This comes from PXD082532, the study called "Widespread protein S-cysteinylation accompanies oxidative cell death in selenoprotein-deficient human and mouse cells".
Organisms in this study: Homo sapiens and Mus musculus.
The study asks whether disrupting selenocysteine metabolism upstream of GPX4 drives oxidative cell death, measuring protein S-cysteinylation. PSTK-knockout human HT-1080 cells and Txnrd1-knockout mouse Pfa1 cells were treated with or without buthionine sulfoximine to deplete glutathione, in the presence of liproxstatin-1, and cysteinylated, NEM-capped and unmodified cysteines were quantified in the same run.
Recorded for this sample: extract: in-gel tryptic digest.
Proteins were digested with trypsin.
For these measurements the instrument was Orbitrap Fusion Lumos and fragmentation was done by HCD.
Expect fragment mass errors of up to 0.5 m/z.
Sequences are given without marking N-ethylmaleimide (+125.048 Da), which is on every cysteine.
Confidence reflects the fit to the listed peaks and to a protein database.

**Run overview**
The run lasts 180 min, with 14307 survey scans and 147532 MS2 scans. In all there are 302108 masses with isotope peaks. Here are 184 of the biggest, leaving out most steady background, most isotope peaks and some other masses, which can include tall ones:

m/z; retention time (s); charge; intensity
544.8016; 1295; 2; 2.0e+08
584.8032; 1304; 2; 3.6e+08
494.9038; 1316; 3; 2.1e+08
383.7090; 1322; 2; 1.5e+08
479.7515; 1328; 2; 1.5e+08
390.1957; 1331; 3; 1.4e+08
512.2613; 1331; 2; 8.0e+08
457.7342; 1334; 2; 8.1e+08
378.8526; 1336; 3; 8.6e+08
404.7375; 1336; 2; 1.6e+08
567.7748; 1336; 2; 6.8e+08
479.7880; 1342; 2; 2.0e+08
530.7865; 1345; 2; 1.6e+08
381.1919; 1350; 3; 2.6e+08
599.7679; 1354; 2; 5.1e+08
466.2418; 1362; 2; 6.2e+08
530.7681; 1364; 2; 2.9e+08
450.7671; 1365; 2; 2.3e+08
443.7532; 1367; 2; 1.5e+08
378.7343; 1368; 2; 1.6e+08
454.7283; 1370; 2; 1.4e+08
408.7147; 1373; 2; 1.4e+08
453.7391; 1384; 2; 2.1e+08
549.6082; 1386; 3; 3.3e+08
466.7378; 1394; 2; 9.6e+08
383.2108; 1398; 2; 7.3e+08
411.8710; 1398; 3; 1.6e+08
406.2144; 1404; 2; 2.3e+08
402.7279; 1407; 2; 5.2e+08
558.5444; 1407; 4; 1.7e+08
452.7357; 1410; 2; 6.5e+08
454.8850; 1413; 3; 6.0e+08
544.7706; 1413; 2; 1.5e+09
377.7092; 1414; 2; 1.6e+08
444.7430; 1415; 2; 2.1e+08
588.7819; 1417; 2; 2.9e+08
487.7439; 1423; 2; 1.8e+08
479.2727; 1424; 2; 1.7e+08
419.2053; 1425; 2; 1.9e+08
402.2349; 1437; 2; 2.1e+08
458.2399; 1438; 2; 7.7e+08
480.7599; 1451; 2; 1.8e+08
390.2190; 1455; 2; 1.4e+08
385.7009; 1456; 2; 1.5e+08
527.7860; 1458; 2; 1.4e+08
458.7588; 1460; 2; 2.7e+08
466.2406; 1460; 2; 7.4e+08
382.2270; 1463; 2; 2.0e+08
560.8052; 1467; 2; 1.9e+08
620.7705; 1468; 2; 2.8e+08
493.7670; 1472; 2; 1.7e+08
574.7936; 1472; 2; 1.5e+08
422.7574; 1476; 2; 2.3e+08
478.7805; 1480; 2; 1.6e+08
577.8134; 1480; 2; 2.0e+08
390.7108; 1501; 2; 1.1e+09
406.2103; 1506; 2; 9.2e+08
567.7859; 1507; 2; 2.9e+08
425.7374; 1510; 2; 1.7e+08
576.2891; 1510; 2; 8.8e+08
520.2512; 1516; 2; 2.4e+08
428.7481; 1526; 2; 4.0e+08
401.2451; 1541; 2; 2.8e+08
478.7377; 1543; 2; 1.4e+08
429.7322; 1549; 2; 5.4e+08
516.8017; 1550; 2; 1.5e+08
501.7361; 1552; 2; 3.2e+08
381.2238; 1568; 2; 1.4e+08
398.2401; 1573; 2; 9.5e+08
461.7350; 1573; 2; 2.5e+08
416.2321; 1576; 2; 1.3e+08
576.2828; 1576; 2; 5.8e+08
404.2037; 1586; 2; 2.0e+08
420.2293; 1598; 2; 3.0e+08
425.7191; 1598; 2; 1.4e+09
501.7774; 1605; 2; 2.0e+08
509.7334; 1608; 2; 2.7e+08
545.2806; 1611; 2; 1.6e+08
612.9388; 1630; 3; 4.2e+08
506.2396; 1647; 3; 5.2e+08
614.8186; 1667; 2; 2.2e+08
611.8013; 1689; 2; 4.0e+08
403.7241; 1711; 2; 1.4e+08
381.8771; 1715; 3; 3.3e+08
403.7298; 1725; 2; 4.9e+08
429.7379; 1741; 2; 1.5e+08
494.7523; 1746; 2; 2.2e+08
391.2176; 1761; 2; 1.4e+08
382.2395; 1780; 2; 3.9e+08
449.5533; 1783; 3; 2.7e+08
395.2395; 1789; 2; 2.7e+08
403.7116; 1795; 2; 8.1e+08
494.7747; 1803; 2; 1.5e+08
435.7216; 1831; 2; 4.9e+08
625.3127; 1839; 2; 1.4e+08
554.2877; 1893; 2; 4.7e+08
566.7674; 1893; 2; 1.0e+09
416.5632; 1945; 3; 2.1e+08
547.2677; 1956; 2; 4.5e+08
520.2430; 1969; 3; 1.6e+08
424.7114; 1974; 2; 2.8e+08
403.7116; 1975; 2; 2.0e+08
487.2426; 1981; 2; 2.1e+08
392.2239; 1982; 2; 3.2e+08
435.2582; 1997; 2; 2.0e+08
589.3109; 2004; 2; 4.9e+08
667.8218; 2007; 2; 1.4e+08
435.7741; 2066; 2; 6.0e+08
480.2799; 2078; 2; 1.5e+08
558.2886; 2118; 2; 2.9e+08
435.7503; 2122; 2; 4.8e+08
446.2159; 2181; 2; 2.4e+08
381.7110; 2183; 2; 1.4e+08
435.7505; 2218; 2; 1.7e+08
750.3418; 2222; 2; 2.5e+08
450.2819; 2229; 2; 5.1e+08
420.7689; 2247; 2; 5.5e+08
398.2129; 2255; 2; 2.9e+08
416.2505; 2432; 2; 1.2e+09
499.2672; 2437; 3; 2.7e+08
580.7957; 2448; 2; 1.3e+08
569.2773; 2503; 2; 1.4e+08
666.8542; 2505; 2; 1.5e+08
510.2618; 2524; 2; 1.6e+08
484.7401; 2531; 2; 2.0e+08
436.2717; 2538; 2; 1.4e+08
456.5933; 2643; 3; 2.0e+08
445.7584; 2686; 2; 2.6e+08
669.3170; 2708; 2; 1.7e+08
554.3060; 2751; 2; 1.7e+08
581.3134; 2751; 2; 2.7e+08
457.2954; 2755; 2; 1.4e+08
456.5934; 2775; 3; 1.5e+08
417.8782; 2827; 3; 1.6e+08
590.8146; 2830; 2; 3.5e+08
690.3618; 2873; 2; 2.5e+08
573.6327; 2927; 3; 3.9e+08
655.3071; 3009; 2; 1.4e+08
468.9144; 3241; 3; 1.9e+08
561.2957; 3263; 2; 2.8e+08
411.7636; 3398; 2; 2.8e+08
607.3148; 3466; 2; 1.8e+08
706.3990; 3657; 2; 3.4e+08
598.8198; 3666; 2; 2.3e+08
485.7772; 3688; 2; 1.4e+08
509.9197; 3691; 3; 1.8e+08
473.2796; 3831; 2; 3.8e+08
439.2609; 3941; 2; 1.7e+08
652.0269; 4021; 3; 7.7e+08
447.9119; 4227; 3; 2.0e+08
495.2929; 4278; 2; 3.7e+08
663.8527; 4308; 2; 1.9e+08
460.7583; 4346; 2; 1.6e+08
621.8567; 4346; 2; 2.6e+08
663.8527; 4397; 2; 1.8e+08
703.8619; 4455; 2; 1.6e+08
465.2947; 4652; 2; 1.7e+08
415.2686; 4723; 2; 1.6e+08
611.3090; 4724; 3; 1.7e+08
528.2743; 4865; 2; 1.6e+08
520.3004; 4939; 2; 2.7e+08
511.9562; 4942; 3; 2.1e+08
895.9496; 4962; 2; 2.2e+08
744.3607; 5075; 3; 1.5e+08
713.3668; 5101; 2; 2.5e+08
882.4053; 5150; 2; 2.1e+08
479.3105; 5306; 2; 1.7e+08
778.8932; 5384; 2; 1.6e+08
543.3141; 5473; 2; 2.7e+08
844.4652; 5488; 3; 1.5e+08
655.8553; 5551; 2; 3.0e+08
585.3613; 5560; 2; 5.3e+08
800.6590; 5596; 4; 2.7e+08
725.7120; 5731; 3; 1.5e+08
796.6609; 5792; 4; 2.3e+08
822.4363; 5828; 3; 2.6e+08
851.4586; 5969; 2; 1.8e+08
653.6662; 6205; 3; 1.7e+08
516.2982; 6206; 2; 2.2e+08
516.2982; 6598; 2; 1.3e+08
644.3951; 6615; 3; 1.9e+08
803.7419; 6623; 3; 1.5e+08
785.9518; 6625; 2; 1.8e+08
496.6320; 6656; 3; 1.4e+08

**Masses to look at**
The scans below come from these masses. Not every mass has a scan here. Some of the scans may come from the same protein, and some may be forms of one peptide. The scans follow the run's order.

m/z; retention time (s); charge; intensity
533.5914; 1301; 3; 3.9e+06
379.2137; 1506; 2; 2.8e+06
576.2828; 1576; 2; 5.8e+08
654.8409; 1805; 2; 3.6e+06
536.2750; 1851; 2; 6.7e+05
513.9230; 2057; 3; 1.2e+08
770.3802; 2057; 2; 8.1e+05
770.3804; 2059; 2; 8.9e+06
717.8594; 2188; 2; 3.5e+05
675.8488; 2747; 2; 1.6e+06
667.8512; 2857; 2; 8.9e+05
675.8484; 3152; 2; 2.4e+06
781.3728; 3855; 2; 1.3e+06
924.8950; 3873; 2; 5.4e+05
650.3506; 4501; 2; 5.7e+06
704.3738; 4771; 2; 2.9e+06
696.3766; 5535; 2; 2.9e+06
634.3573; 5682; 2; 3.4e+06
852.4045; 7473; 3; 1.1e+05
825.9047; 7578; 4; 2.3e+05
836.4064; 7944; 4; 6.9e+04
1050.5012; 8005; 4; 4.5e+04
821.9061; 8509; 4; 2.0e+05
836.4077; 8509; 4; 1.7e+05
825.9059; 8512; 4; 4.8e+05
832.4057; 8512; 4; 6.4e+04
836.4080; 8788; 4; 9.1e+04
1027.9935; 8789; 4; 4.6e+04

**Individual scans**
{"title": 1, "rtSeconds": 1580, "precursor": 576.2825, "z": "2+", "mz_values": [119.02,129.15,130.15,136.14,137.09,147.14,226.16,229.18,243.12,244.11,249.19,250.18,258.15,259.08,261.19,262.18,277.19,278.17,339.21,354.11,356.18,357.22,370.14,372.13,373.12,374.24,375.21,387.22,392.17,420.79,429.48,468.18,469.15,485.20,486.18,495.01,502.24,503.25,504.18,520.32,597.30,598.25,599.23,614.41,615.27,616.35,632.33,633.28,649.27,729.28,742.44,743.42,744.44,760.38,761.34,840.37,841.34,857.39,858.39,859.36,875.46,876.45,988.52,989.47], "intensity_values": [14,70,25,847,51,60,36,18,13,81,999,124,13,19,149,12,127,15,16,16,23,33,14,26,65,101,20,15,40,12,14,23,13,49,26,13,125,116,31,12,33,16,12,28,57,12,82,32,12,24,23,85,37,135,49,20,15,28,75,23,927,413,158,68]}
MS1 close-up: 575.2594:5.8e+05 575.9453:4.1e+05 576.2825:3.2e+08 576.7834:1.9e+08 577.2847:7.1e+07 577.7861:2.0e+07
Matches:
1. YIDQEELNK - 99%
Source protein: Heat shock protein HSP 90-beta (HSP90AB1, P08238, Homo sapiens) (or a close relative)
Assigned peaks:
| m/z | ion |
|---|---|
| 147.14 | y1 |
| 261.19 | y2 |
| 374.24 | y3 |
| 632.33 | y5 |
| 760.38 | y6 |
| 875.46 | y7 |
| 988.52 | y8 |
| 277.19 | b2 |
| 392.17 | b3 |
| 649.27 | b5 |
| 129.15 | y1-H2O |
| 244.11 | y2-NH3 |
| 356.18 | y3-H2O |
| 357.22 | y3-NH3 |
| 485.20 | y4-H2O |
| 614.41 | y5-H2O |
| 615.27 | y5-NH3 |
| 742.44 | y6-H2O |
| 743.42 | y6-NH3 |
| 857.39 | y7-H2O |
| 858.39 | y7-NH3 |
| 502.24 | b4-H2O |
| 249.19 | a2 |
| 616.35 | y5-NH3 M+1 |
| 633.28 | y5 M+1 |
| 744.44 | y6-NH3 M+1 |
| 859.36 | y7-NH3 M+1 |
| 876.45 | y7 M+1 |
| 989.47 | y8 M+1 |

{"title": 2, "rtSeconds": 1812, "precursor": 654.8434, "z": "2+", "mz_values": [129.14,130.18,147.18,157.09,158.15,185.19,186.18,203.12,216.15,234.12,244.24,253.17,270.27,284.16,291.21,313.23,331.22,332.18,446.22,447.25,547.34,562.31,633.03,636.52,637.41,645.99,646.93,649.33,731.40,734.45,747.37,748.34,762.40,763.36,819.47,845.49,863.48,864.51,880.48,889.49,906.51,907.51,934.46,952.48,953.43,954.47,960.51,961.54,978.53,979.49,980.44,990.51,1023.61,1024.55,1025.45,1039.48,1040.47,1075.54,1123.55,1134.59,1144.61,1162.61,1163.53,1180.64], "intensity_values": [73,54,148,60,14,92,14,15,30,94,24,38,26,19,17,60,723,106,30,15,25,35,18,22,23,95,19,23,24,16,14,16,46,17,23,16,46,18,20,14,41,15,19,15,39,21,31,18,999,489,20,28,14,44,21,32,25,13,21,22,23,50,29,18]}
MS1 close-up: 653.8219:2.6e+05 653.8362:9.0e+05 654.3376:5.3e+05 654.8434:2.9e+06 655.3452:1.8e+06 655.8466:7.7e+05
Matches:
1. IRYESLTDPSK - 99%
Source protein: Heat shock protein HSP 90-beta (HSP90AB1, P08238, Homo sapiens) (or a close relative)
Assigned peaks:
| m/z | ion |
|---|---|
| 147.18 | y1 |
| 234.12 | y2 |
| 331.22 | y3 |
| 446.22 | y4 |
| 547.34 | y5 |
| 1039.48 | y9 |
| 270.27 | b2 |
| 562.31 | b4 |
| 649.33 | b5 |
| 762.40 | b6 |
| 863.48 | b7 |
| 978.53 | b8 |
| 1075.54 | b9 |
| 1162.61 | b10 |
| 129.14 | y1-H2O |
| 216.15 | y2-H2O |
| 313.23 | y3-H2O |
| 253.17 | b2-NH3 |
| 845.49 | b7-H2O |
| 960.51 | b8-H2O |
| 1144.61 | b10-H2O |
| 1134.59 | a10 |
| 645.99 | precursor-H2O^2+ |
| 763.36 | b6 M+1 |
| 864.51 | b7 M+1 |
| 979.49 | b8 M+1 |
| 1040.47 | y9 M+1 |
| 1163.53 | b10 M+1 |

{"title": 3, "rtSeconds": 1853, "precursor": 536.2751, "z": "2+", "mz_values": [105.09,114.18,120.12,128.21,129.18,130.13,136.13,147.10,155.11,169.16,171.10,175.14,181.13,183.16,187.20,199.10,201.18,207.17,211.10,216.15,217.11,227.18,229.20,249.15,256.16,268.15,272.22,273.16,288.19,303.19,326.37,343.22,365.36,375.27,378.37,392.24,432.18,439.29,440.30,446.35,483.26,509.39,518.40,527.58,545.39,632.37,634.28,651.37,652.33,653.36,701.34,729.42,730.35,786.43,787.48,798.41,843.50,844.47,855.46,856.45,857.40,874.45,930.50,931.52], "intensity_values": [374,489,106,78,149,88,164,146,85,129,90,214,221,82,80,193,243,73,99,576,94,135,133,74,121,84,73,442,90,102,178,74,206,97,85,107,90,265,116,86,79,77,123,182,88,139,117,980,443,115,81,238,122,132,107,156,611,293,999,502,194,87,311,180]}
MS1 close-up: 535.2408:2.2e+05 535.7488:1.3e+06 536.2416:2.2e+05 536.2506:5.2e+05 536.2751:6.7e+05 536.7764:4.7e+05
Matches:
1. AGSPQLDDIR - 40%
2. another sequence or form - 60%
Source protein: Translation initiation factor eIF2B subunit epsilon (Eif2b5, Q8CHW4, Mus musculus), if the peptide is right
Assigned peaks:
| m/z | ion |
|---|---|
| 175.14 | y1 |
| 288.19 | y2 |
| 518.40 | y4 |
| 856.45 | y7 |
| 129.18 | b2 |
| 216.15 | b3 |
| 651.37 | b7-H2O |
| 527.58 | precursor-H2O^2+ |
| 652.33 | b7-H2O M+1 |
| 857.40 | y7 M+1 |

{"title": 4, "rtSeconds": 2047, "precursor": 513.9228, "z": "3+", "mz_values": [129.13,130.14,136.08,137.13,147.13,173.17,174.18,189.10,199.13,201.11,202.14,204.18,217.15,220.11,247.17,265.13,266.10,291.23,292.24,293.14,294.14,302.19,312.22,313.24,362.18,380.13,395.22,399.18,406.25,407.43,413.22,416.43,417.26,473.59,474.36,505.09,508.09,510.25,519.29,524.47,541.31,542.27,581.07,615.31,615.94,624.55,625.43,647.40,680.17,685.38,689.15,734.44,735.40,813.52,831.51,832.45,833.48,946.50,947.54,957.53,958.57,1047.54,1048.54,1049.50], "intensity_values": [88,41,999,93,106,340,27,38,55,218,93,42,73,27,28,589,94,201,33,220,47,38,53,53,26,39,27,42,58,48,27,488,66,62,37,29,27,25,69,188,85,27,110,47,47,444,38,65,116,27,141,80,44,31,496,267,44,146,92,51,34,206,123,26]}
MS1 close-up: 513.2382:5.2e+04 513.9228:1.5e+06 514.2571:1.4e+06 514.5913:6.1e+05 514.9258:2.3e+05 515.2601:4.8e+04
Matches:
1. YESLTDPSKLDSGK - 99%
Source protein: Heat shock protein HSP 90-beta (HSP90AB1, P08238, Homo sapiens) (or a close relative)
Assigned peaks:
| m/z | ion |
|---|---|
| 147.13 | y1 |
| 204.18 | y2 |
| 291.23 | y3 |
| 406.25 | y4 |
| 519.29 | y5 |
| 647.40 | y6 |
| 734.44 | y7 |
| 831.51 | y8 |
| 416.43 | y8^2+ |
| 946.50 | y9 |
| 1047.54 | y10 |
| 524.47 | y10^2+ |
| 581.07 | y11^2+ |
| 624.55 | y12^2+ |
| 689.15 | y13^2+ |
| 293.14 | b2 |
| 380.13 | b3 |
| 129.13 | y1-H2O |
| 813.52 | y8-H2O |
| 362.18 | b3-H2O |
| 265.13 | a2 |
| 136.08 | imm(Y) |
| 735.40 | y7 M+1 |
| 832.45 | y8 M+1 |
| 947.54 | y9 M+1 |
| 1048.54 | y10 M+1 |

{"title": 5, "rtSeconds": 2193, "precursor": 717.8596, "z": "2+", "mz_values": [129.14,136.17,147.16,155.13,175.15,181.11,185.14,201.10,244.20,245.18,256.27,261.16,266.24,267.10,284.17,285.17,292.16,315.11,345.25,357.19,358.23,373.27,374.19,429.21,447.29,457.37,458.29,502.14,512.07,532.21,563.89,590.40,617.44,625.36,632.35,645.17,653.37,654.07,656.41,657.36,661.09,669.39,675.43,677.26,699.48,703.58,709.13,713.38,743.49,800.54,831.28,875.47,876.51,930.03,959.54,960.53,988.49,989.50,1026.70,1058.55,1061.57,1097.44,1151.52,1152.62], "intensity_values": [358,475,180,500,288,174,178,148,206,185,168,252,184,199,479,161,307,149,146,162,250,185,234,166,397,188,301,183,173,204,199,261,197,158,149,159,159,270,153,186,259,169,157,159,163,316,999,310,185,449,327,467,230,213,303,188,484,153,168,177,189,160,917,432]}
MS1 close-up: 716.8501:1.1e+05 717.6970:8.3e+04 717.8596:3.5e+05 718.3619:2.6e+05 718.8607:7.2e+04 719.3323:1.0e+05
Relative to scan 1, this peptide measures about 283.15 Da heavier. Shared peaks include scan 1's y1, y2, y3, y5, y7 and y8. Moved by the same mass: scan 1's b3 to 675.43 (b5 here).
Matches:
1. (+26)-EKYIDQEELNK - 75%
2. another sequence or form - 25%
Source protein: Heat shock protein HSP 90-beta (HSP90AB1, P08238, Homo sapiens) (or a close relative), if the peptide is right
Assigned peaks:
| m/z | ion |
|---|---|
| 147.16 | y1 |
| 261.16 | y2 |
| 374.19 | y3 |
| 632.35 | y5 |
| 875.47 | y7 |
| 988.49 | y8 |
| 1151.52 | y9 |
| 284.17 | b2 |
| 447.29 | b3 |
| 675.43 | b5 |
| 1061.57 | b8 |
| 129.14 | y1-H2O |
| 357.19 | y3-NH3 |
| 266.24 | b2-H2O |
| 267.10 | b2-NH3 |
| 429.21 | b3-H2O |
| 657.36 | b5-H2O |
| 256.27 | a2 |
| 709.13 | precursor-H2O^2+ |
| 136.17 | imm(Y) |
| 876.51 | y7 M+1 |
| 989.50 | y8 M+1 |
| 1152.62 | y9 M+1 |

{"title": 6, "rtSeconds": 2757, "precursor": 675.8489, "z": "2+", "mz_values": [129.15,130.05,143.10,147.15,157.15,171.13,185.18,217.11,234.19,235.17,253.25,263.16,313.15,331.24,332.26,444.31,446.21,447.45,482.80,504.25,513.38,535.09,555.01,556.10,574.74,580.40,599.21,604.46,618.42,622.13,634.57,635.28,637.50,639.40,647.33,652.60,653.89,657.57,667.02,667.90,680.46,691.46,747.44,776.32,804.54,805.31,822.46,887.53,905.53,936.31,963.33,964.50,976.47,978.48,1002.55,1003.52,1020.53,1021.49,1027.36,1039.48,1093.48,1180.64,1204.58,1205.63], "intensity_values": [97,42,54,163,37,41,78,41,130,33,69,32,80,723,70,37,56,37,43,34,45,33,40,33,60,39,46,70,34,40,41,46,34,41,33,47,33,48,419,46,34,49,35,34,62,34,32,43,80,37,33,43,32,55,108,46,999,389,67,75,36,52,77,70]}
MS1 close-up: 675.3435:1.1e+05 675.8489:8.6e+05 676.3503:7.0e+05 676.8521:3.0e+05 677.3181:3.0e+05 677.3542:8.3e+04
Matches:
1. (ac)-IRYESLTDPSK - 35%
2. another sequence or form - 65%
Source protein: Heat shock protein HSP 90-beta (HSP90AB1, P08238, Homo sapiens) (or a close relative), if the peptide is right
Assigned peaks:
| m/z | ion |
|---|---|
| 147.15 | y1 |
| 234.19 | y2 |
| 331.24 | y3 |
| 446.21 | y4 |
| 747.44 | y7 |
| 1039.48 | y9 |
| 604.46 | b4 |
| 691.46 | b5 |
| 804.54 | b6 |
| 905.53 | b7 |
| 1020.53 | b8 |
| 1204.58 | b10 |
| 129.15 | y1-H2O |
| 217.11 | y2-NH3 |
| 313.15 | y3-H2O |
| 887.53 | b7-H2O |
| 1002.55 | b8-H2O |
| 667.02 | precursor-H2O^2+ |
| 1021.49 | b8 M+1 |
| 1205.63 | b10 M+1 |

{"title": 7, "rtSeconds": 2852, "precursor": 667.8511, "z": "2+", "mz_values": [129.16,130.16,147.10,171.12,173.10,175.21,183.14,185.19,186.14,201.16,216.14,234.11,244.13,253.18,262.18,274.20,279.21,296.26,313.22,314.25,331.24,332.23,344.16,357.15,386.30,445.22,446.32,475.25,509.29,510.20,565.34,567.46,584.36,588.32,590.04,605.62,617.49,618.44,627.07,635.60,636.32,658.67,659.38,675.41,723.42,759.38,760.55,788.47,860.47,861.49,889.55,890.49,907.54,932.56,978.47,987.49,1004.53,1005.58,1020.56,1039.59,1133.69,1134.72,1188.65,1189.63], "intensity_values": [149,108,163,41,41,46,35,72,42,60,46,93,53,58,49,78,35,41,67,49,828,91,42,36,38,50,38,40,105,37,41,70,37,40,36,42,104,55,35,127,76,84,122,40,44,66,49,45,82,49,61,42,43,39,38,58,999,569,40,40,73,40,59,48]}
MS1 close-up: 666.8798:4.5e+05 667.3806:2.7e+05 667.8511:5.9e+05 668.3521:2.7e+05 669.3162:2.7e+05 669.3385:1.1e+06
Relative to scan 2, the neutral mass is about 26.02 Da heavier. Shared peaks include that scan's y1, y2, y3 and y9. Moved by the same mass: that scan's b2 to 296.26, b4 to 588.32, b5 to 675.41, b6 to 788.47, b7 to 889.55.
Matches:
1. (+26)-IRYESLTDPSK - 55%
2. another sequence or form - 45%
Source protein: Heat shock protein HSP 90-beta (HSP90AB1, P08238, Homo sapiens) (or a close relative), if the peptide is right
Assigned peaks:
| m/z | ion |
|---|---|
| 147.10 | y1 |
| 234.11 | y2 |
| 331.24 | y3 |
| 274.20 | y5^2+ |
| 1039.59 | y9 |
| 296.26 | b2 |
| 588.32 | b4 |
| 675.41 | b5 |
| 788.47 | b6 |
| 889.55 | b7 |
| 1004.53 | b8 |
| 1188.65 | b10 |
| 129.16 | y1-H2O |
| 216.14 | y2-H2O |
| 313.22 | y3-H2O |
| 279.21 | b2-NH3 |
| 987.49 | b8-NH3 |
| 658.67 | precursor-H2O^2+ |
| 890.49 | b7 M+1 |
| 1005.58 | b8 M+1 |
| 1189.63 | b10 M+1 |

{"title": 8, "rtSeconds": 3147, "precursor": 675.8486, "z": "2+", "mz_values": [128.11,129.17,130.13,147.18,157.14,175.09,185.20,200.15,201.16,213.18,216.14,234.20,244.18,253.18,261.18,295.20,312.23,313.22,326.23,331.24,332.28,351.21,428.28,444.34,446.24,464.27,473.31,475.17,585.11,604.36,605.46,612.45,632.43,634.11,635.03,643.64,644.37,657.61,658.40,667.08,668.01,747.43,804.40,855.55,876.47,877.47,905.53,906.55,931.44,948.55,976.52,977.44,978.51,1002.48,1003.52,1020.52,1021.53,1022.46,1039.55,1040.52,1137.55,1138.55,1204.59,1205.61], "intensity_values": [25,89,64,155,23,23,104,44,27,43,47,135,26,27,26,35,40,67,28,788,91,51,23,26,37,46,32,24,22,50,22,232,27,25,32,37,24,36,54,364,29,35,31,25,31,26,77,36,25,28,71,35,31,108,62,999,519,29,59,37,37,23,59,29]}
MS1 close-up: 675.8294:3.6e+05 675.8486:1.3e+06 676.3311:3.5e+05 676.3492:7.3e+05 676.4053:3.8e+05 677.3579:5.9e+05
Against scan 2, the neutral mass is about 42.01 Da heavier. The peaks in common include scan 2's y1, y2, y3, y4 and y9. Moved by the same mass: scan 2's b2 to 312.23, b4 to 604.36, b6 to 804.40, b7 to 905.53, b8 to 1020.52.
Matches:
1. (ac)-IRYESLTDPSK - 65%
2. another sequence or form - 35%
Source protein: Heat shock protein HSP 90-beta (HSP90AB1, P08238, Homo sapiens) (or a close relative), if the peptide is right
Assigned peaks:
| m/z | ion |
|---|---|
| 147.18 | y1 |
| 234.20 | y2 |
| 331.24 | y3 |
| 446.24 | y4 |
| 747.43 | y7 |
| 876.47 | y8 |
| 1039.55 | y9 |
| 312.23 | b2 |
| 604.36 | b4 |
| 804.40 | b6 |
| 905.53 | b7 |
| 1020.52 | b8 |
| 1204.59 | b10 |
| 129.17 | y1-H2O |
| 216.14 | y2-H2O |
| 313.22 | y3-H2O |
| 428.28 | y4-H2O |
| 295.20 | b2-NH3 |
| 1002.48 | b8-H2O |
| 128.11 | a1 |
| 667.08 | precursor-H2O^2+ |
| 605.46 | b4 M+1 |
| 906.55 | b7 M+1 |
| 1021.53 | b8 M+1 |
| 1040.52 | y9 M+1 |
| 1205.61 | b10 M+1 |

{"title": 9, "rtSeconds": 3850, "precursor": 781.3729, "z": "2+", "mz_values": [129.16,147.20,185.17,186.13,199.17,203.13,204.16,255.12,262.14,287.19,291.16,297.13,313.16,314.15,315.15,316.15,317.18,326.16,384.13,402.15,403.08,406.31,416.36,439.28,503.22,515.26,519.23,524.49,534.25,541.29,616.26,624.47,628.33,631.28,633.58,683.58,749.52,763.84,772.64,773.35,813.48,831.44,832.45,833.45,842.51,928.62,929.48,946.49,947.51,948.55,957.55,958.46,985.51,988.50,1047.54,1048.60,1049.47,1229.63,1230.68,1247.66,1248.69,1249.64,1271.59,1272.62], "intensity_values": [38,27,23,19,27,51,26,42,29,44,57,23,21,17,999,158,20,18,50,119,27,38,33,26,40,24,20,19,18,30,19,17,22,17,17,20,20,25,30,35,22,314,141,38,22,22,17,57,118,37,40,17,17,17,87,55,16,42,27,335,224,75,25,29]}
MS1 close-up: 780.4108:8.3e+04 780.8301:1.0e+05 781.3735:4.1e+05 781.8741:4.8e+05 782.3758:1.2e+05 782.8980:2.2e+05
Against scan 4, this peptide measures about 21.98 Da heavier. Recurring here: scan 4's y2, y3, y4, y5, y8, y8^2+, y9 and y10. Moved by the same mass: scan 4's b2 to 315.15, b3 to 402.15.
Matches:
1. YESLTDPSKLDSGK with a sodium ion in place of a proton (+21.982 Da) (unlocalised) - 90%
Source protein: Heat shock protein HSP 90-beta (HSP90AB1, P08238, Homo sapiens) (or a close relative)
Assigned peaks:
| m/z | ion |
|---|---|
| 147.20 | y1 |
| 204.16 | y2 |
| 291.16 | y3 |
| 406.31 | y4 |
| 519.23 | y5 |
| 831.44 | y8 |
| 416.36 | y8^2+ |
| 946.49 | y9 |
| 1047.54 | y10 |
| 1247.66 | y12 |
| 315.15 | b2 |
| 402.15 | b3 |
| 515.26 | b4 |
| 616.26 | b5 |
| 1271.59 | b11 |
| 129.16 | y1-H2O |
| 813.48 | y8-H2O |
| 928.62 | y9-H2O |
| 1229.63 | y12-H2O |
| 297.13 | b2-H2O |
| 384.13 | b3-H2O |
| 287.19 | a2 |
| 403.08 | b3 M+1 |
| 832.45 | y8 M+1 |
| 1048.60 | y10 M+1 |
| 1248.69 | y12 M+1 |

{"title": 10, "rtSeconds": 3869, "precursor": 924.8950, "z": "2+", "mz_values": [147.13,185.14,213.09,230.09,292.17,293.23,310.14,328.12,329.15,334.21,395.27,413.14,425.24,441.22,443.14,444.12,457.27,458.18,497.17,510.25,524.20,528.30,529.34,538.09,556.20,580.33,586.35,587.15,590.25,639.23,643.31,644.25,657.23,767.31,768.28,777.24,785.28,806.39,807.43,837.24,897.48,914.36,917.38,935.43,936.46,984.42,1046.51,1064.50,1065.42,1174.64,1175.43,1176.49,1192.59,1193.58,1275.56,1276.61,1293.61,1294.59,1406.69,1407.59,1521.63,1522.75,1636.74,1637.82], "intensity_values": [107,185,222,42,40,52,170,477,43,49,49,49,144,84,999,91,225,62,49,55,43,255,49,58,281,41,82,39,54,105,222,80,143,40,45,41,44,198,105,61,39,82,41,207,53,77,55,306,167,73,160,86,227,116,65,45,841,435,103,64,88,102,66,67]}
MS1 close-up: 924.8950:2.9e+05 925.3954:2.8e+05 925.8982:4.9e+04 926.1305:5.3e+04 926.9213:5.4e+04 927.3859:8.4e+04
Matches:
1. N(deam)PDDITQEEYGEFYK - 99%
Source protein: Heat shock protein HSP 90-beta (HSP90AB1, P08238, Homo sapiens)
Assigned peaks:
| m/z | ion |
|---|---|
| 147.13 | y1 |
| 457.27 | y3 |
| 586.35 | y4 |
| 643.31 | y5 |
| 806.39 | y6 |
| 935.43 | y7 |
| 1064.50 | y8 |
| 1192.59 | y9 |
| 1293.61 | y10 |
| 1406.69 | y11 |
| 1636.74 | y13 |
| 213.09 | b2 |
| 328.12 | b3 |
| 443.14 | b4 |
| 556.20 | b5 |
| 657.23 | b6 |
| 785.28 | b7 |
| 914.36 | b8 |
| 292.17 | y2-H2O |
| 293.23 | y2-NH3 |
| 917.38 | y7-H2O |
| 1046.51 | y8-H2O |
| 1174.64 | y9-H2O |
| 1175.43 | y9-NH3 |
| 1275.56 | y10-H2O |
| 425.24 | b4-H2O |
| 538.09 | b5-H2O |
| 639.23 | b6-H2O |
| 767.31 | b7-H2O |
| 768.28 | b7-NH3 |
| 897.48 | b8-NH3 |
| 1522.75 | b13-NH3 |
| 185.14 | a2 |
| 528.30 | a5 |
| 310.14 | y2 or b3-H2O |
| 1521.63 | y12 or b13-H2O |
| 444.12 | b4 M+1 |
| 458.18 | y3 M+1 |
| 587.15 | y4 M+1 |
| 644.25 | y5 M+1 |
| 807.43 | y6 M+1 |
| 936.46 | y7 M+1 |
| 1065.42 | y8 M+1 |
| 1176.49 | y9-NH3 M+1 |
| 1193.58 | y9 M+1 |
| 1294.59 | y10 M+1 |
| 1407.59 | y11 M+1 |
| 1637.82 | y13 M+1 |

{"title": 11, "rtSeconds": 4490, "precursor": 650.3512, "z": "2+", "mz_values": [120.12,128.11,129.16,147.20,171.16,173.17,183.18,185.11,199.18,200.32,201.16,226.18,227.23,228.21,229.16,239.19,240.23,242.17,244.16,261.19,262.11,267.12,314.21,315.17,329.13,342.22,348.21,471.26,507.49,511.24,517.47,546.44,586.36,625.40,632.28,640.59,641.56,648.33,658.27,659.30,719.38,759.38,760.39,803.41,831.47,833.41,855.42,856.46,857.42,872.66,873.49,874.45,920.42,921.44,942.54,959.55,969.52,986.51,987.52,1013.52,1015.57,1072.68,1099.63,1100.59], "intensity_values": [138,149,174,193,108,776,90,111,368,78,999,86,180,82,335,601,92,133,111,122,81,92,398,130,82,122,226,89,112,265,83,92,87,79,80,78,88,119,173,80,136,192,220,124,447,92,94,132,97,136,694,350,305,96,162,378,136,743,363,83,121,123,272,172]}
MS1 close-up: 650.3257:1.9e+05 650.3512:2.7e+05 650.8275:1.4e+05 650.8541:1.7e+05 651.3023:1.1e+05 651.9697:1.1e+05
Matches:
1. SLIINTFYSNK - 99%
Source protein: Heat shock protein HSP 90-beta (HSP90AB1, P08238, Homo sapiens) (or a close relative)
Assigned peaks:
| m/z | ion |
|---|---|
| 147.20 | y1 |
| 261.19 | y2 |
| 348.21 | y3 |
| 511.24 | y4 |
| 658.27 | y5 |
| 759.38 | y6 |
| 873.49 | y7 |
| 986.51 | y8 |
| 1099.63 | y9 |
| 201.16 | b2 |
| 314.21 | b3 |
| 129.16 | y1-H2O |
| 244.16 | y2-NH3 |
| 855.42 | y7-H2O |
| 969.52 | y8-NH3 |
| 183.18 | b2-H2O |
| 625.40 | b6-NH3 |
| 173.17 | a2 |
| 641.56 | precursor-H2O^2+ |
| 120.12 | imm(F) |
| 659.30 | y5 M+1 |
| 874.45 | y7 M+1 |
| 987.52 | y8 M+1 |
| 1100.59 | y9 M+1 |

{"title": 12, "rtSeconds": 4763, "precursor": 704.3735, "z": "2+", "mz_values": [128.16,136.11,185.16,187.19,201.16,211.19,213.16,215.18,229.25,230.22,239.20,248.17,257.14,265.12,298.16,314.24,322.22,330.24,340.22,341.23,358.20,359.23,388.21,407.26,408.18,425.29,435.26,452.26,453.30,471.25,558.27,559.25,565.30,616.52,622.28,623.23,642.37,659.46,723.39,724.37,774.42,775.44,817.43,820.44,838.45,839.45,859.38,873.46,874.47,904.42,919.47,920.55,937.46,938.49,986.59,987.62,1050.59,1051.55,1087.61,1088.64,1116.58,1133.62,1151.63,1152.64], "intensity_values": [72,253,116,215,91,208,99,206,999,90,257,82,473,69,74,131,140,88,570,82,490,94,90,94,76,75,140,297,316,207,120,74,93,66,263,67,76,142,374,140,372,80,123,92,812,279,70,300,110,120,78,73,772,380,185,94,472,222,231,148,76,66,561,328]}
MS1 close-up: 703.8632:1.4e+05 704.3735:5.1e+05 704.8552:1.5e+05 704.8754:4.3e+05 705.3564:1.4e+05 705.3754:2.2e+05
Matches:
1. (ac)-TLTIVDTGIGM(ox)TK - 45%
2. (ac)-TLTLVDTGIGM(ox)TK - 45%
3. another sequence or form - 10%
The sequence fits with Ile and with Leu.
Source protein: Heat shock protein HSP 90-beta (HSP90AB1, P08238, Homo sapiens) (or a close relative)
Assigned peaks for the first candidate:
| m/z | ion |
|---|---|
| 248.17 | y2 |
| 452.26 | y4 |
| 565.30 | y5 |
| 622.28 | y6 |
| 723.39 | y7 |
| 838.45 | y8 |
| 937.46 | y9 |
| 1050.59 | y10 |
| 1151.63 | y11 |
| 257.14 | b2 |
| 358.20 | b3 |
| 471.25 | b4 |
| 435.26 | y4-NH3 |
| 820.44 | y8-H2O |
| 919.47 | y9-H2O |
| 1133.62 | y11-H2O |
| 239.20 | b2-H2O |
| 340.22 | b3-H2O |
| 453.30 | b4-H2O |
| 229.25 | a2 |
| 330.24 | a3 |
| 359.23 | b3 M+1 |
| 623.23 | y6 M+1 |
| 724.37 | y7 M+1 |
| 839.45 | y8 M+1 |
| 938.49 | y9 M+1 |
| 1051.55 | y10 M+1 |
| 1152.64 | y11 M+1 |

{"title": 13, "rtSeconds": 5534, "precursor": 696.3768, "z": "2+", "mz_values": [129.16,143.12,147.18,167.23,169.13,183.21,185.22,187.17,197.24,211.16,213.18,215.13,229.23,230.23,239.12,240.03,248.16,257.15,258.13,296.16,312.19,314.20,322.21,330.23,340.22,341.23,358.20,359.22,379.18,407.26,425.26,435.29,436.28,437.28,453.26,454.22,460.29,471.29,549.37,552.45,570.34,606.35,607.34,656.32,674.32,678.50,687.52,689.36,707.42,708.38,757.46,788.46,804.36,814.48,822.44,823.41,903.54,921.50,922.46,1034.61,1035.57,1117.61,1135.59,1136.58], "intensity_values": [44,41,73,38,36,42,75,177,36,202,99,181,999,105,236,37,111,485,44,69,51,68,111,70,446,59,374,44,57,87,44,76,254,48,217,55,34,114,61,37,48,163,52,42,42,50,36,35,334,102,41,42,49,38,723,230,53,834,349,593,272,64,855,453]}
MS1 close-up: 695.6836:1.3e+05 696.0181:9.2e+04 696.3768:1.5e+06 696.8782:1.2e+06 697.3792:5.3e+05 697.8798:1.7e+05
Matches:
1. (ac)-TLTIVDTGIGMTK - 40%
2. (ac)-TLTLVDTGIGMTK - 40%
3. another sequence or form - 20%
The sequence fits with Ile and with Leu.
Source protein: Heat shock protein HSP 90-beta (HSP90AB1, P08238, Homo sapiens) (or a close relative)
Assigned peaks for the first candidate:
| m/z | ion |
|---|---|
| 147.18 | y1 |
| 248.16 | y2 |
| 379.18 | y3 |
| 436.28 | y4 |
| 549.37 | y5 |
| 606.35 | y6 |
| 707.42 | y7 |
| 822.44 | y8 |
| 921.50 | y9 |
| 1034.61 | y10 |
| 1135.59 | y11 |
| 257.15 | b2 |
| 358.20 | b3 |
| 471.29 | b4 |
| 570.34 | b5 |
| 129.16 | y1-H2O |
| 689.36 | y7-H2O |
| 804.36 | y8-H2O |
| 903.54 | y9-H2O |
| 1117.61 | y11-H2O |
| 239.12 | b2-H2O |
| 340.22 | b3-H2O |
| 453.26 | b4-H2O |
| 552.45 | b5-H2O |
| 229.23 | a2 |
| 330.23 | a3 |
| 687.52 | precursor-H2O^2+ |
| 359.22 | b3 M+1 |
| 437.28 | y4 M+1 |
| 454.22 | b4-H2O M+1 |
| 607.34 | y6 M+1 |
| 708.38 | y7 M+1 |
| 823.41 | y8 M+1 |
| 922.46 | y9 M+1 |
| 1035.57 | y10 M+1 |
| 1136.58 | y11 M+1 |

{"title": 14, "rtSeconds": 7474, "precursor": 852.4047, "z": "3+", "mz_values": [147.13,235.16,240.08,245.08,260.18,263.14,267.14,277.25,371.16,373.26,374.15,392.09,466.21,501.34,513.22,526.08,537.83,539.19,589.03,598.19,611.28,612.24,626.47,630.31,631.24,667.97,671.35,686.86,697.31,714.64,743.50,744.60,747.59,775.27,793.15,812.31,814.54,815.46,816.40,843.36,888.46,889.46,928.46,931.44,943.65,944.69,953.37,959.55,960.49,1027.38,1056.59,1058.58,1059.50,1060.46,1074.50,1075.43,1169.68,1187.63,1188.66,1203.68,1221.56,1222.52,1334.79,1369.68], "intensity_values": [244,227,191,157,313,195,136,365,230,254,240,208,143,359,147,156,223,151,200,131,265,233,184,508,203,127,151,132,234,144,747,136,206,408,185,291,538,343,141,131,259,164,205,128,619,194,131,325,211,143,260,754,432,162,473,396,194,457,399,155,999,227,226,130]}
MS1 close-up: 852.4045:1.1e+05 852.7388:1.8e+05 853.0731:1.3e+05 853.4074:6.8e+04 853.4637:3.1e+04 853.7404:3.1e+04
Matches:
1. FDPDHYLADFFEDEAIEQILK - 99%
Source protein: Protein SHQ1 homolog (SHQ1, Q6PI26, Homo sapiens)
Assigned peaks:
| m/z | ion |
|---|---|
| 147.13 | y1 |
| 260.18 | y2 |
| 373.26 | y3 |
| 501.34 | y4 |
| 630.31 | y5 |
| 743.50 | y6 |
| 814.54 | y7 |
| 943.65 | y8 |
| 1058.58 | y9 |
| 1187.63 | y10 |
| 1334.79 | y11 |
| 667.97 | y11^2+ |
| 263.14 | b2 |
| 775.27 | b6 |
| 888.46 | b7 |
| 959.55 | b8 |
| 1074.50 | b9 |
| 537.83 | b9^2+ |
| 1221.56 | b10 |
| 611.28 | b10^2+ |
| 245.08 | b2-H2O |
| 235.16 | a2 |
| 931.44 | a8 |
| 631.24 | y5 M+1 |
| 744.60 | y6 M+1 |
| 815.46 | y7 M+1 |
| 889.46 | b7 M+1 |
| 944.69 | y8 M+1 |
| 960.49 | b8 M+1 |
| 1059.50 | y9 M+1 |
| 1075.43 | b9 M+1 |
| 1188.66 | y10 M+1 |
| 1222.52 | b10 M+1 |

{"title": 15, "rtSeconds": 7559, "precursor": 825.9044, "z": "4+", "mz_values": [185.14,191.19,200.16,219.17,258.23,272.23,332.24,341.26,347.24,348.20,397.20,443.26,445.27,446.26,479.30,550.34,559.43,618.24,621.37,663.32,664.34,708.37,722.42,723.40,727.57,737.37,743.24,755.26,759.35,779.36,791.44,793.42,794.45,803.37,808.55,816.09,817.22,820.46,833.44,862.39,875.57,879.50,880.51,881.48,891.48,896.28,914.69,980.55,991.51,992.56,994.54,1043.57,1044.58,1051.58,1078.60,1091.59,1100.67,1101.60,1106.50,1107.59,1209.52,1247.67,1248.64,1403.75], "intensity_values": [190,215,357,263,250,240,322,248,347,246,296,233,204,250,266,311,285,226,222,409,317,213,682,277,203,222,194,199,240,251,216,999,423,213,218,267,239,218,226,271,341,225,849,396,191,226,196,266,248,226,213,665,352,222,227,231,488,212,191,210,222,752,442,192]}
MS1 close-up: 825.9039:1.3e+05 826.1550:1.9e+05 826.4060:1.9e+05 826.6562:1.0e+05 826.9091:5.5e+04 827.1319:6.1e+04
Matches:
1. AFMEALQAGADISM(ox)IGQFGVGFYSAYLVAEK - 98%
Source protein: Heat shock protein HSP 90-beta (HSP90AB1, P08238, Homo sapiens) (or a close relative)
Assigned peaks:
| m/z | ion |
|---|---|
| 347.24 | y3 |
| 446.26 | y4 |
| 559.43 | y5 |
| 722.42 | y6 |
| 793.42 | y7 |
| 880.51 | y8 |
| 1043.57 | y9 |
| 1247.67 | y11 |
| 1403.75 | y13 |
| 219.17 | b2 |
| 479.30 | b4 |
| 550.34 | b5 |
| 663.32 | b6 |
| 791.44 | b7 |
| 862.39 | b8 |
| 258.23 | y2-H2O |
| 191.19 | a2 |
| 891.48 | a9 |
| 332.24 | b6^2+ or b3-H2O |
| 723.40 | y6 M+1 |
| 794.45 | y7 M+1 |
| 881.48 | y8 M+1 |
| 1044.58 | y9 M+1 |
| 1248.64 | y11 M+1 |

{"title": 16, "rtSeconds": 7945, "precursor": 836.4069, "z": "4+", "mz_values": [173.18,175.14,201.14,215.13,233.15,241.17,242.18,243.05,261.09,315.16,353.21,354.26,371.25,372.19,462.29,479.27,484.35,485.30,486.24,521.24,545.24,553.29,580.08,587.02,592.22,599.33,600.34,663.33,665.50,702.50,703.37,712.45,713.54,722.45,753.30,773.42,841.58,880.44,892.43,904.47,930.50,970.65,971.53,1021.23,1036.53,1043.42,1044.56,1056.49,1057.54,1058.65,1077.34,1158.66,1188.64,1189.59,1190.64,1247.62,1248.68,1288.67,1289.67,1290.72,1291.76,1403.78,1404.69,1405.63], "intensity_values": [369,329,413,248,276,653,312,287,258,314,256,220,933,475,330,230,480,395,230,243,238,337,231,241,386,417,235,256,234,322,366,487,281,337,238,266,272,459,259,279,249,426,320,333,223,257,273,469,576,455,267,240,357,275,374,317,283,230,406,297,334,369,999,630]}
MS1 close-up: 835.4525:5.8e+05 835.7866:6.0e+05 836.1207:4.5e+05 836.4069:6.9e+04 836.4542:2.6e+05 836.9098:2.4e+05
Matches:
1. (ac)-AFMEALQAGADISM(ox)IGQFGVGFYSAYLVAEK - 30%
2. another sequence or form - 70%
Source protein: Heat shock protein HSP 90-beta (HSP90AB1, P08238, Homo sapiens) (or a close relative), if the peptide is right
Assigned peaks:
| m/z | ion |
|---|---|
| 722.45 | y6 |
| 880.44 | y8 |
| 1043.42 | y9 |
| 1190.64 | y10 |
| 1247.62 | y11 |
| 1403.78 | y13 |
| 702.50 | y13^2+ |
| 261.09 | b2 |
| 521.24 | b4 |
| 592.22 | b5 |
| 904.47 | b8 |
| 970.65 | b18^2+ |
| 1077.34 | b21^2+ |
| 233.15 | a2 |
| 1248.68 | y11 M+1 |

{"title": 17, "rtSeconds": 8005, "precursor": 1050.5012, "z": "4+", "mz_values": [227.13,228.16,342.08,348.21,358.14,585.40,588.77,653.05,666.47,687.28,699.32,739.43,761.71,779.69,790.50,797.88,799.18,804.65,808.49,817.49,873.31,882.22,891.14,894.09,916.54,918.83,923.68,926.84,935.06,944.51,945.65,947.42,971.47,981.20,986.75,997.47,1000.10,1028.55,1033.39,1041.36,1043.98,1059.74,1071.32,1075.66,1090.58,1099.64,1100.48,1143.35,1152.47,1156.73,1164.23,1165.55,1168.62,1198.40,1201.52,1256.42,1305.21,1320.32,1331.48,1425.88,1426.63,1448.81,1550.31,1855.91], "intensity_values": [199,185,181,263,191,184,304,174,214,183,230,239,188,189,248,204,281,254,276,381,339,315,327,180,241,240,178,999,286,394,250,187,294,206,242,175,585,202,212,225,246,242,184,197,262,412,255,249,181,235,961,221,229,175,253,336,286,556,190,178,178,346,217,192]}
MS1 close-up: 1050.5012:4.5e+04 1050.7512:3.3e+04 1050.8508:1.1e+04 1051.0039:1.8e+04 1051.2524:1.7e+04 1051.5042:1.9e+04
Matches:
1. MPEEVHHGEEEVETFAFQAEIAQLM(ox)SLIINTFYSNK selected as M+1 - 90%
Source protein: Heat shock protein HSP 90-beta (HSP90AB1, P08238, Homo sapiens)
Assigned peaks:
| m/z | ion |
|---|---|
| 348.21 | y3 |
| 873.31 | y7 |
| 986.75 | y8 |
| 358.14 | b3 |
| 653.05 | b11^2+ |
| 817.49 | b14^2+ |
| 891.14 | b15^2+ |
| 926.84 | b16^2+ |
| 1000.10 | b17^2+ |
| 1164.23 | b20^2+ |
| 1256.42 | b22^2+ |
| 1320.32 | b23^2+ |
| 1550.31 | b27^2+ |
| 1090.58 | b19-H2O^2+ |
| 1099.64 | y9 or b19^2+ |

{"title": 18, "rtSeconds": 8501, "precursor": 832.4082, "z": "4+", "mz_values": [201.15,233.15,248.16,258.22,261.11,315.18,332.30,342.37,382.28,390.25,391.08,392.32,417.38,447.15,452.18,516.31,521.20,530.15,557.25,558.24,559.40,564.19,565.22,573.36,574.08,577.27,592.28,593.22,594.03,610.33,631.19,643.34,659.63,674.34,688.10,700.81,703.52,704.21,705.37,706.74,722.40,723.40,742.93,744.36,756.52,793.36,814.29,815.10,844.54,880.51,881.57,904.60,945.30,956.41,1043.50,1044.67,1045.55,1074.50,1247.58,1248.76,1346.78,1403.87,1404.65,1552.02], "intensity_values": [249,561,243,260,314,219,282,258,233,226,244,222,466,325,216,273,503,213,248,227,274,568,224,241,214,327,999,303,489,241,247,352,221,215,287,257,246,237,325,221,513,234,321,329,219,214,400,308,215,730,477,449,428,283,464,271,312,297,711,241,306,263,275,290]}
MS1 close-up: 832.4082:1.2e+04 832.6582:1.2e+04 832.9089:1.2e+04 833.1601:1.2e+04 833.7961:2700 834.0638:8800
Matches:
1. (ac)-AFMEALQAGADISMIGQFGVGFYSAYLVAEK - 40%
2. another sequence or form - 60%
Source protein: Heat shock protein HSP 90-beta (HSP90AB1, P08238, Homo sapiens) (or a close relative), if the peptide is right
Assigned peaks:
| m/z | ion |
|---|---|
| 559.40 | y5 |
| 722.40 | y6 |
| 793.36 | y7 |
| 880.51 | y8 |
| 1043.50 | y9 |
| 1346.78 | y12 |
| 261.11 | b2 |
| 521.20 | b4 |
| 592.28 | b5 |
| 705.37 | b6 |
| 417.38 | b7^2+ |
| 258.22 | y2-H2O |
| 233.15 | a2 |
| 674.34 | b13^2+ or y12^2+ |
| 1247.58 | y11 or y24^2+ |
| 1403.87 | y27^2+ or y13 |
| 593.22 | b5 M+1 |
| 723.40 | y6 M+1 |
| 881.57 | y8 M+1 |
| 1044.67 | y9 M+1 |

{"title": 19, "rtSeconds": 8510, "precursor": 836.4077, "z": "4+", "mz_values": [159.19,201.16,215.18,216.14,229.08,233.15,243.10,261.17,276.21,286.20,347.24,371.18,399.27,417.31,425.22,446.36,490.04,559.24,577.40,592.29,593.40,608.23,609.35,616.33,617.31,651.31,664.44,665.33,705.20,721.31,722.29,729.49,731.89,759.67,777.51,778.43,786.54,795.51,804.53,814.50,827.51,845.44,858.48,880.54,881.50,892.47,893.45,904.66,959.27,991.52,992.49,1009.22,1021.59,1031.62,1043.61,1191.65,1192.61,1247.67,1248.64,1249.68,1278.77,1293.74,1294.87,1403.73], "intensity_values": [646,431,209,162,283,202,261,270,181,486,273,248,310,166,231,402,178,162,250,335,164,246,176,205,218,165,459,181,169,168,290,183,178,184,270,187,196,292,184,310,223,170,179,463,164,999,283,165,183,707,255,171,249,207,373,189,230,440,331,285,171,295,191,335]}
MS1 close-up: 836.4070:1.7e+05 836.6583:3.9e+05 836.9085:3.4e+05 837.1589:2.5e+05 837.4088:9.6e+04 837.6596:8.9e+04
Matches:
1. (ac)-AFM(ox)EALQAGADISMIGQFGVGFYSAYLVAEK - 20%
2. (ac)-AFMEALQAGADISM(ox)IGQFGVGFYSAYLVAEK - 10%
3. another sequence or form - 70%
Positional isomers that this scan does not fully resolve.
Source protein: Heat shock protein HSP 90-beta (HSP90AB1, P08238, Homo sapiens) (or a close relative), if the peptide is right
Assigned peaks for the first candidate:
| m/z | ion |
|---|---|
| 276.21 | y2 |
| 347.24 | y3 |
| 446.36 | y4 |
| 880.54 | y8 |
| 1043.61 | y9 |
| 1247.67 | y11 |
| 1403.73 | y13 |
| 261.17 | b2 |
| 608.23 | b5 |
| 721.31 | b6 |
| 804.53 | b15^2+ |
| 243.10 | b2-H2O |
| 795.51 | b15-H2O^2+ |
| 233.15 | a2 |
| 892.47 | a8 |
| 881.50 | y8 M+1 |
| 1248.64 | y11 M+1 |

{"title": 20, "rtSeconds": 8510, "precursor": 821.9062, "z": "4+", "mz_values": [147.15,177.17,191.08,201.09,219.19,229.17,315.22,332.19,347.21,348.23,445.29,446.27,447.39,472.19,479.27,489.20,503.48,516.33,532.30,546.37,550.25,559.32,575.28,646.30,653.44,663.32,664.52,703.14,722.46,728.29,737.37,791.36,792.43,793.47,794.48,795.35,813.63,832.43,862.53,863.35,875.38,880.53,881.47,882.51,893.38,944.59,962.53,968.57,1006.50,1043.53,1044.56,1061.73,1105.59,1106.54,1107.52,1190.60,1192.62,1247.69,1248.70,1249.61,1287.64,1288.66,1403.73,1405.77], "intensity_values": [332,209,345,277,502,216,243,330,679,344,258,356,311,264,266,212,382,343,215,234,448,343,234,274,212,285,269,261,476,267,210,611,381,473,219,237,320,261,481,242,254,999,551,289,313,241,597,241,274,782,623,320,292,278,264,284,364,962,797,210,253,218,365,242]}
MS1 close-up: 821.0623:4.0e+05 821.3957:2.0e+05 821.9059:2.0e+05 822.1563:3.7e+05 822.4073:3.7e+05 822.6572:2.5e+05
Compared with scan 15, this peptide measures about 15.99 Da lighter. The peaks in common include scan 15's y4, y5, y6, y7, y8, y9, y11 and y13.
Matches:
1. AFMEALQAGADISMIGQFGVGFYSAYLVAEK - 99%
Source protein: Heat shock protein HSP 90-beta (HSP90AB1, P08238, Homo sapiens) (or a close relative)
Assigned peaks:
| m/z | ion |
|---|---|
| 147.15 | y1 |
| 347.21 | y3 |
| 446.27 | y4 |
| 559.32 | y5 |
| 722.46 | y6 |
| 793.47 | y7 |
| 880.53 | y8 |
| 1043.53 | y9 |
| 1190.60 | y10 |
| 1247.69 | y11 |
| 1403.73 | y13 |
| 219.19 | b2 |
| 479.27 | b4 |
| 550.25 | b5 |
| 663.32 | b6 |
| 791.36 | b7 |
| 862.53 | b8 |
| 1105.59 | b11 |
| 653.44 | b13^2+ |
| 201.09 | b2-H2O |
| 532.30 | b5-H2O |
| 1287.64 | b13-H2O |
| 191.08 | a2 |
| 332.19 | b3-H2O or b6^2+ |
| 795.35 | b16-H2O^2+ or b16-NH3^2+ |
| 792.43 | b7 M+1 |
| 794.48 | y7 M+1 |
| 863.35 | b8 M+1 |
| 881.47 | y8 M+1 |
| 1044.56 | y9 M+1 |
| 1248.70 | y11 M+1 |
| 1288.66 | b13-H2O M+1 |

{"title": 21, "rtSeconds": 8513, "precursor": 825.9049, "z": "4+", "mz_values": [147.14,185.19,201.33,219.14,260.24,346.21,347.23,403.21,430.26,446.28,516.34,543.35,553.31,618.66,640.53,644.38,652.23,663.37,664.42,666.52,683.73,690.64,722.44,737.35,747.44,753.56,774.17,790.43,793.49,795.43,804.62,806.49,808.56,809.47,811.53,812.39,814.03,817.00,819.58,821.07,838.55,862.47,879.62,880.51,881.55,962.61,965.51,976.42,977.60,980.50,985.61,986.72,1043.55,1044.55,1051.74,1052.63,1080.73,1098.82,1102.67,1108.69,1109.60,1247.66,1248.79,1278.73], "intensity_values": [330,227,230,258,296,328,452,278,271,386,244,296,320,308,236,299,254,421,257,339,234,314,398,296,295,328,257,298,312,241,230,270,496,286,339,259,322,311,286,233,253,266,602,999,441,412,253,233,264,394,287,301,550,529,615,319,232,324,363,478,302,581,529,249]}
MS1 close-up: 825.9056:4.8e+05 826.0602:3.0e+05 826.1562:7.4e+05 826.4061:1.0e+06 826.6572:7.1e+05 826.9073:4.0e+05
Same precursor as scan 15, but 16 min later. The peaks in common include that scan's b8, y3, y4, y6, y7, y8, y9 and y11.
Matches:
1. AFMEALQAGADISM(ox)IGQFGVGFYSAYLVAEK - 85%
2. another sequence or form - 15%
Source protein: Heat shock protein HSP 90-beta (HSP90AB1, P08238, Homo sapiens) (or a close relative)
Assigned peaks:
| m/z | ion |
|---|---|
| 147.14 | y1 |
| 347.23 | y3 |
| 446.28 | y4 |
| 722.44 | y6 |
| 793.49 | y7 |
| 880.51 | y8 |
| 1043.55 | y9 |
| 1247.66 | y11 |
| 1098.82 | y20^2+ |
| 219.14 | b2 |
| 663.37 | b6 |
| 862.47 | b8 |
| 881.55 | y8 M+1 |
| 1248.79 | y11 M+1 |

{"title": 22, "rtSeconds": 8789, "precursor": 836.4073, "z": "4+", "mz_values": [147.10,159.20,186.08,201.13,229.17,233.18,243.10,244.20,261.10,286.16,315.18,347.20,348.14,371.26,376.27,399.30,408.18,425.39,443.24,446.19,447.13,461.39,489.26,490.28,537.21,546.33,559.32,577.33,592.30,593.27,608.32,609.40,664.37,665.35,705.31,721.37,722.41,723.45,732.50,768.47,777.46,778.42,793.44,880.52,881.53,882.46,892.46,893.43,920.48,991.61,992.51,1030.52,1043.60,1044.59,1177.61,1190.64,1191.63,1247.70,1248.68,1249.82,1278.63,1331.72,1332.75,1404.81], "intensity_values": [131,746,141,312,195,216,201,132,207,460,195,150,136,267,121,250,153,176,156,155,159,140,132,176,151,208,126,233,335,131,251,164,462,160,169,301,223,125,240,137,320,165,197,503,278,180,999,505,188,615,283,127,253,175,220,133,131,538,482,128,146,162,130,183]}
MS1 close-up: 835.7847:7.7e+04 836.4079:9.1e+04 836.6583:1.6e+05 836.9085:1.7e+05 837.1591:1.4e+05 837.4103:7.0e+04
Compared with scan 21, this peptide measures about 42.01 Da heavier. The peaks in common include scan 21's y1, y3, y4, y6, y7, y8, y9 and y11. Shifted by that mass: that scan's b2 to 261.10.
Matches:
1. (ac)-AFM(ox)EALQAGADISMIGQFGVGFYSAYLVAEK - 85%
2. another sequence or form - 15%
Source protein: Heat shock protein HSP 90-beta (HSP90AB1, P08238, Homo sapiens) (or a close relative)
Assigned peaks:
| m/z | ion |
|---|---|
| 147.10 | y1 |
| 347.20 | y3 |
| 446.19 | y4 |
| 559.32 | y5 |
| 722.41 | y6 |
| 793.44 | y7 |
| 880.52 | y8 |
| 1043.60 | y9 |
| 1190.64 | y10 |
| 1247.70 | y11 |
| 261.10 | b2 |
| 408.18 | b3 |
| 537.21 | b4 |
| 608.32 | b5 |
| 721.37 | b6 |
| 425.39 | b7^2+ |
| 920.48 | b8 |
| 243.10 | b2-H2O |
| 1030.52 | b10-H2O |
| 233.18 | a2 |
| 892.46 | a8 |
| 723.45 | y6 M+1 |
| 881.53 | y8 M+1 |
| 1044.59 | y9 M+1 |
| 1248.68 | y11 M+1 |

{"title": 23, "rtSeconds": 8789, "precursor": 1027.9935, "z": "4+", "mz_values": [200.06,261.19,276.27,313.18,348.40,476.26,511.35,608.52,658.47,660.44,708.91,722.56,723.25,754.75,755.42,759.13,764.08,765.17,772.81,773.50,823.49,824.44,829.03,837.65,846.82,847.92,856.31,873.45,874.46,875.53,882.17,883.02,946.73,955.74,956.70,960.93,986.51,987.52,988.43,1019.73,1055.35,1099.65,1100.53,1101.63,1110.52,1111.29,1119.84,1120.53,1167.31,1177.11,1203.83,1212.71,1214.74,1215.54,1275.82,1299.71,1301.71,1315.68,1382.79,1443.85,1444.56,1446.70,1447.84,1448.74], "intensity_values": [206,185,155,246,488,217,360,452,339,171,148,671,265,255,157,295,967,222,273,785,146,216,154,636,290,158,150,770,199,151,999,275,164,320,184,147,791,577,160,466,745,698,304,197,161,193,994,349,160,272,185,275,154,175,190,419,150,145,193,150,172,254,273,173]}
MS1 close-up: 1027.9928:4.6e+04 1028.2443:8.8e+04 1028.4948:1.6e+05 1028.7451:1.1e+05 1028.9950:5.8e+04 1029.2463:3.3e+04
Against scan 11, this peptide measures about 2809.26 Da heavier. Shared peaks include scan 11's y2, y3, y4, y5, y7, y8 and y9.
Matches:
1. (ac)-PEEVHHGEEEVETFAFQAEIAQLM(ox)SLIINTFYSNK - 99%
Source protein: Heat shock protein HSP 90-beta (HSP90AB1, P08238, Homo sapiens)
Assigned peaks:
| m/z | ion |
|---|---|
| 261.19 | y2 |
| 348.40 | y3 |
| 511.35 | y4 |
| 658.47 | y5 |
| 873.45 | y7 |
| 986.51 | y8 |
| 1099.65 | y9 |
| 1212.71 | y10 |
| 1299.71 | y11 |
| 1446.70 | y12 |
| 1447.84 | y25^2+ |
| 1215.54 | b10 |
| 608.52 | b10^2+ |
| 722.56 | b12^2+ |
| 772.81 | b13^2+ |
| 882.17 | b15^2+ |
| 955.74 | b16^2+ |
| 1019.73 | b17^2+ |
| 1055.35 | b18^2+ |
| 1119.84 | b19^2+ |
| 1275.82 | b22^2+ |
| 1110.52 | b19-H2O^2+ |
| 1167.31 | b20-H2O^2+ |
| 874.46 | y7 M+1 |
| 987.52 | y8 M+1 |
| 1100.53 | y9 M+1 |

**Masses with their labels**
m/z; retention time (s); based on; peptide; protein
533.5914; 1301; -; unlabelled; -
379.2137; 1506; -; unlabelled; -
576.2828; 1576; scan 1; YIDQEELNK; HSP90AB1 (or a close relative)
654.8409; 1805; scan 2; IRYESLTDPSK; HSP90AB1 (or a close relative)
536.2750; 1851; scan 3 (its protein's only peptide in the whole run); AGSPQLDDIR (only a guess); Eif2b5, if the peptide is right (rests on one peptide)
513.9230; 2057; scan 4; YESLTDPSKLDSGK; HSP90AB1 (or a close relative)
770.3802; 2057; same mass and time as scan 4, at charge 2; YESLTDPSKLDSGK; HSP90AB1 (or a close relative)
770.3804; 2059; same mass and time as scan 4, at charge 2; YESLTDPSKLDSGK; HSP90AB1 (or a close relative)
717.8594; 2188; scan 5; (+26)-EKYIDQEELNK (uncertain); HSP90AB1 (or a close relative), if the peptide is right
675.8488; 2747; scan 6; (ac)-IRYESLTDPSK (only a guess); HSP90AB1 (or a close relative), if the peptide is right
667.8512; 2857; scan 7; (+26)-IRYESLTDPSK (uncertain); HSP90AB1 (or a close relative), if the peptide is right
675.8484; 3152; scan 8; (ac)-IRYESLTDPSK (uncertain); HSP90AB1 (or a close relative), if the peptide is right
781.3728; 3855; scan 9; YESLTDPSKLDSGK and a sodium ion in place of a proton (+21.982 Da), position not fixed by the fragments; HSP90AB1 (or a close relative)
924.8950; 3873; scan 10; N(deam)PDDITQEEYGEFYK; HSP90AB1
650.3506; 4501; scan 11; SLIINTFYSNK; HSP90AB1 (or a close relative)
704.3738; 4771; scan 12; (ac)-TLTIVDTGIGM(ox)TK (I or L uncertain); HSP90AB1 (or a close relative)
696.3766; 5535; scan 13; (ac)-TLTIVDTGIGMTK (I or L uncertain); HSP90AB1 (or a close relative)
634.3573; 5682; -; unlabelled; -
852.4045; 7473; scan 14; FDPDHYLADFFEDEAIEQILK; SHQ1
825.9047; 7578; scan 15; AFMEALQAGADISM(ox)IGQFGVGFYSAYLVAEK; HSP90AB1 (or a close relative)
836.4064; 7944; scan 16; (ac)-AFMEALQAGADISM(ox)IGQFGVGFYSAYLVAEK (only a guess); HSP90AB1 (or a close relative), if the peptide is right
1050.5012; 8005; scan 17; MPEEVHHGEEEVETFAFQAEIAQLM(ox)SLIINTFYSNK selected as M+1; HSP90AB1
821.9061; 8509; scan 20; AFMEALQAGADISMIGQFGVGFYSAYLVAEK; HSP90AB1 (or a close relative)
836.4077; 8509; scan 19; (ac)-AFM(ox)EALQAGADISMIGQFGVGFYSAYLVAEK (only a guess); HSP90AB1 (or a close relative), if the peptide is right
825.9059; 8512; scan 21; AFMEALQAGADISM(ox)IGQFGVGFYSAYLVAEK; HSP90AB1 (or a close relative)
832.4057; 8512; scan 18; (ac)-AFMEALQAGADISMIGQFGVGFYSAYLVAEK (only a guess); HSP90AB1 (or a close relative), if the peptide is right
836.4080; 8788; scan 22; (ac)-AFM(ox)EALQAGADISMIGQFGVGFYSAYLVAEK; HSP90AB1 (or a close relative)
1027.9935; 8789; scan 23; (ac)-PEEVHHGEEEVETFAFQAEIAQLM(ox)SLIINTFYSNK; HSP90AB1

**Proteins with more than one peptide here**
- Scans 1, 2, 4, 9, 10, 11, 12, 13, 15, 17, 20, 21, 22 and 23: 9 peptides of Heat shock protein HSP 90-beta (HSP90AB1, P08238, Homo sapiens). These scans cover residues 1-36, 54-69, 83-95, 112-142, 276-284 and 292-306 of its 724 residues. 6 of the peptides could also come from a close relative. Scans 5, 6, 7, 8, 16, 18 and 19 may belong here too.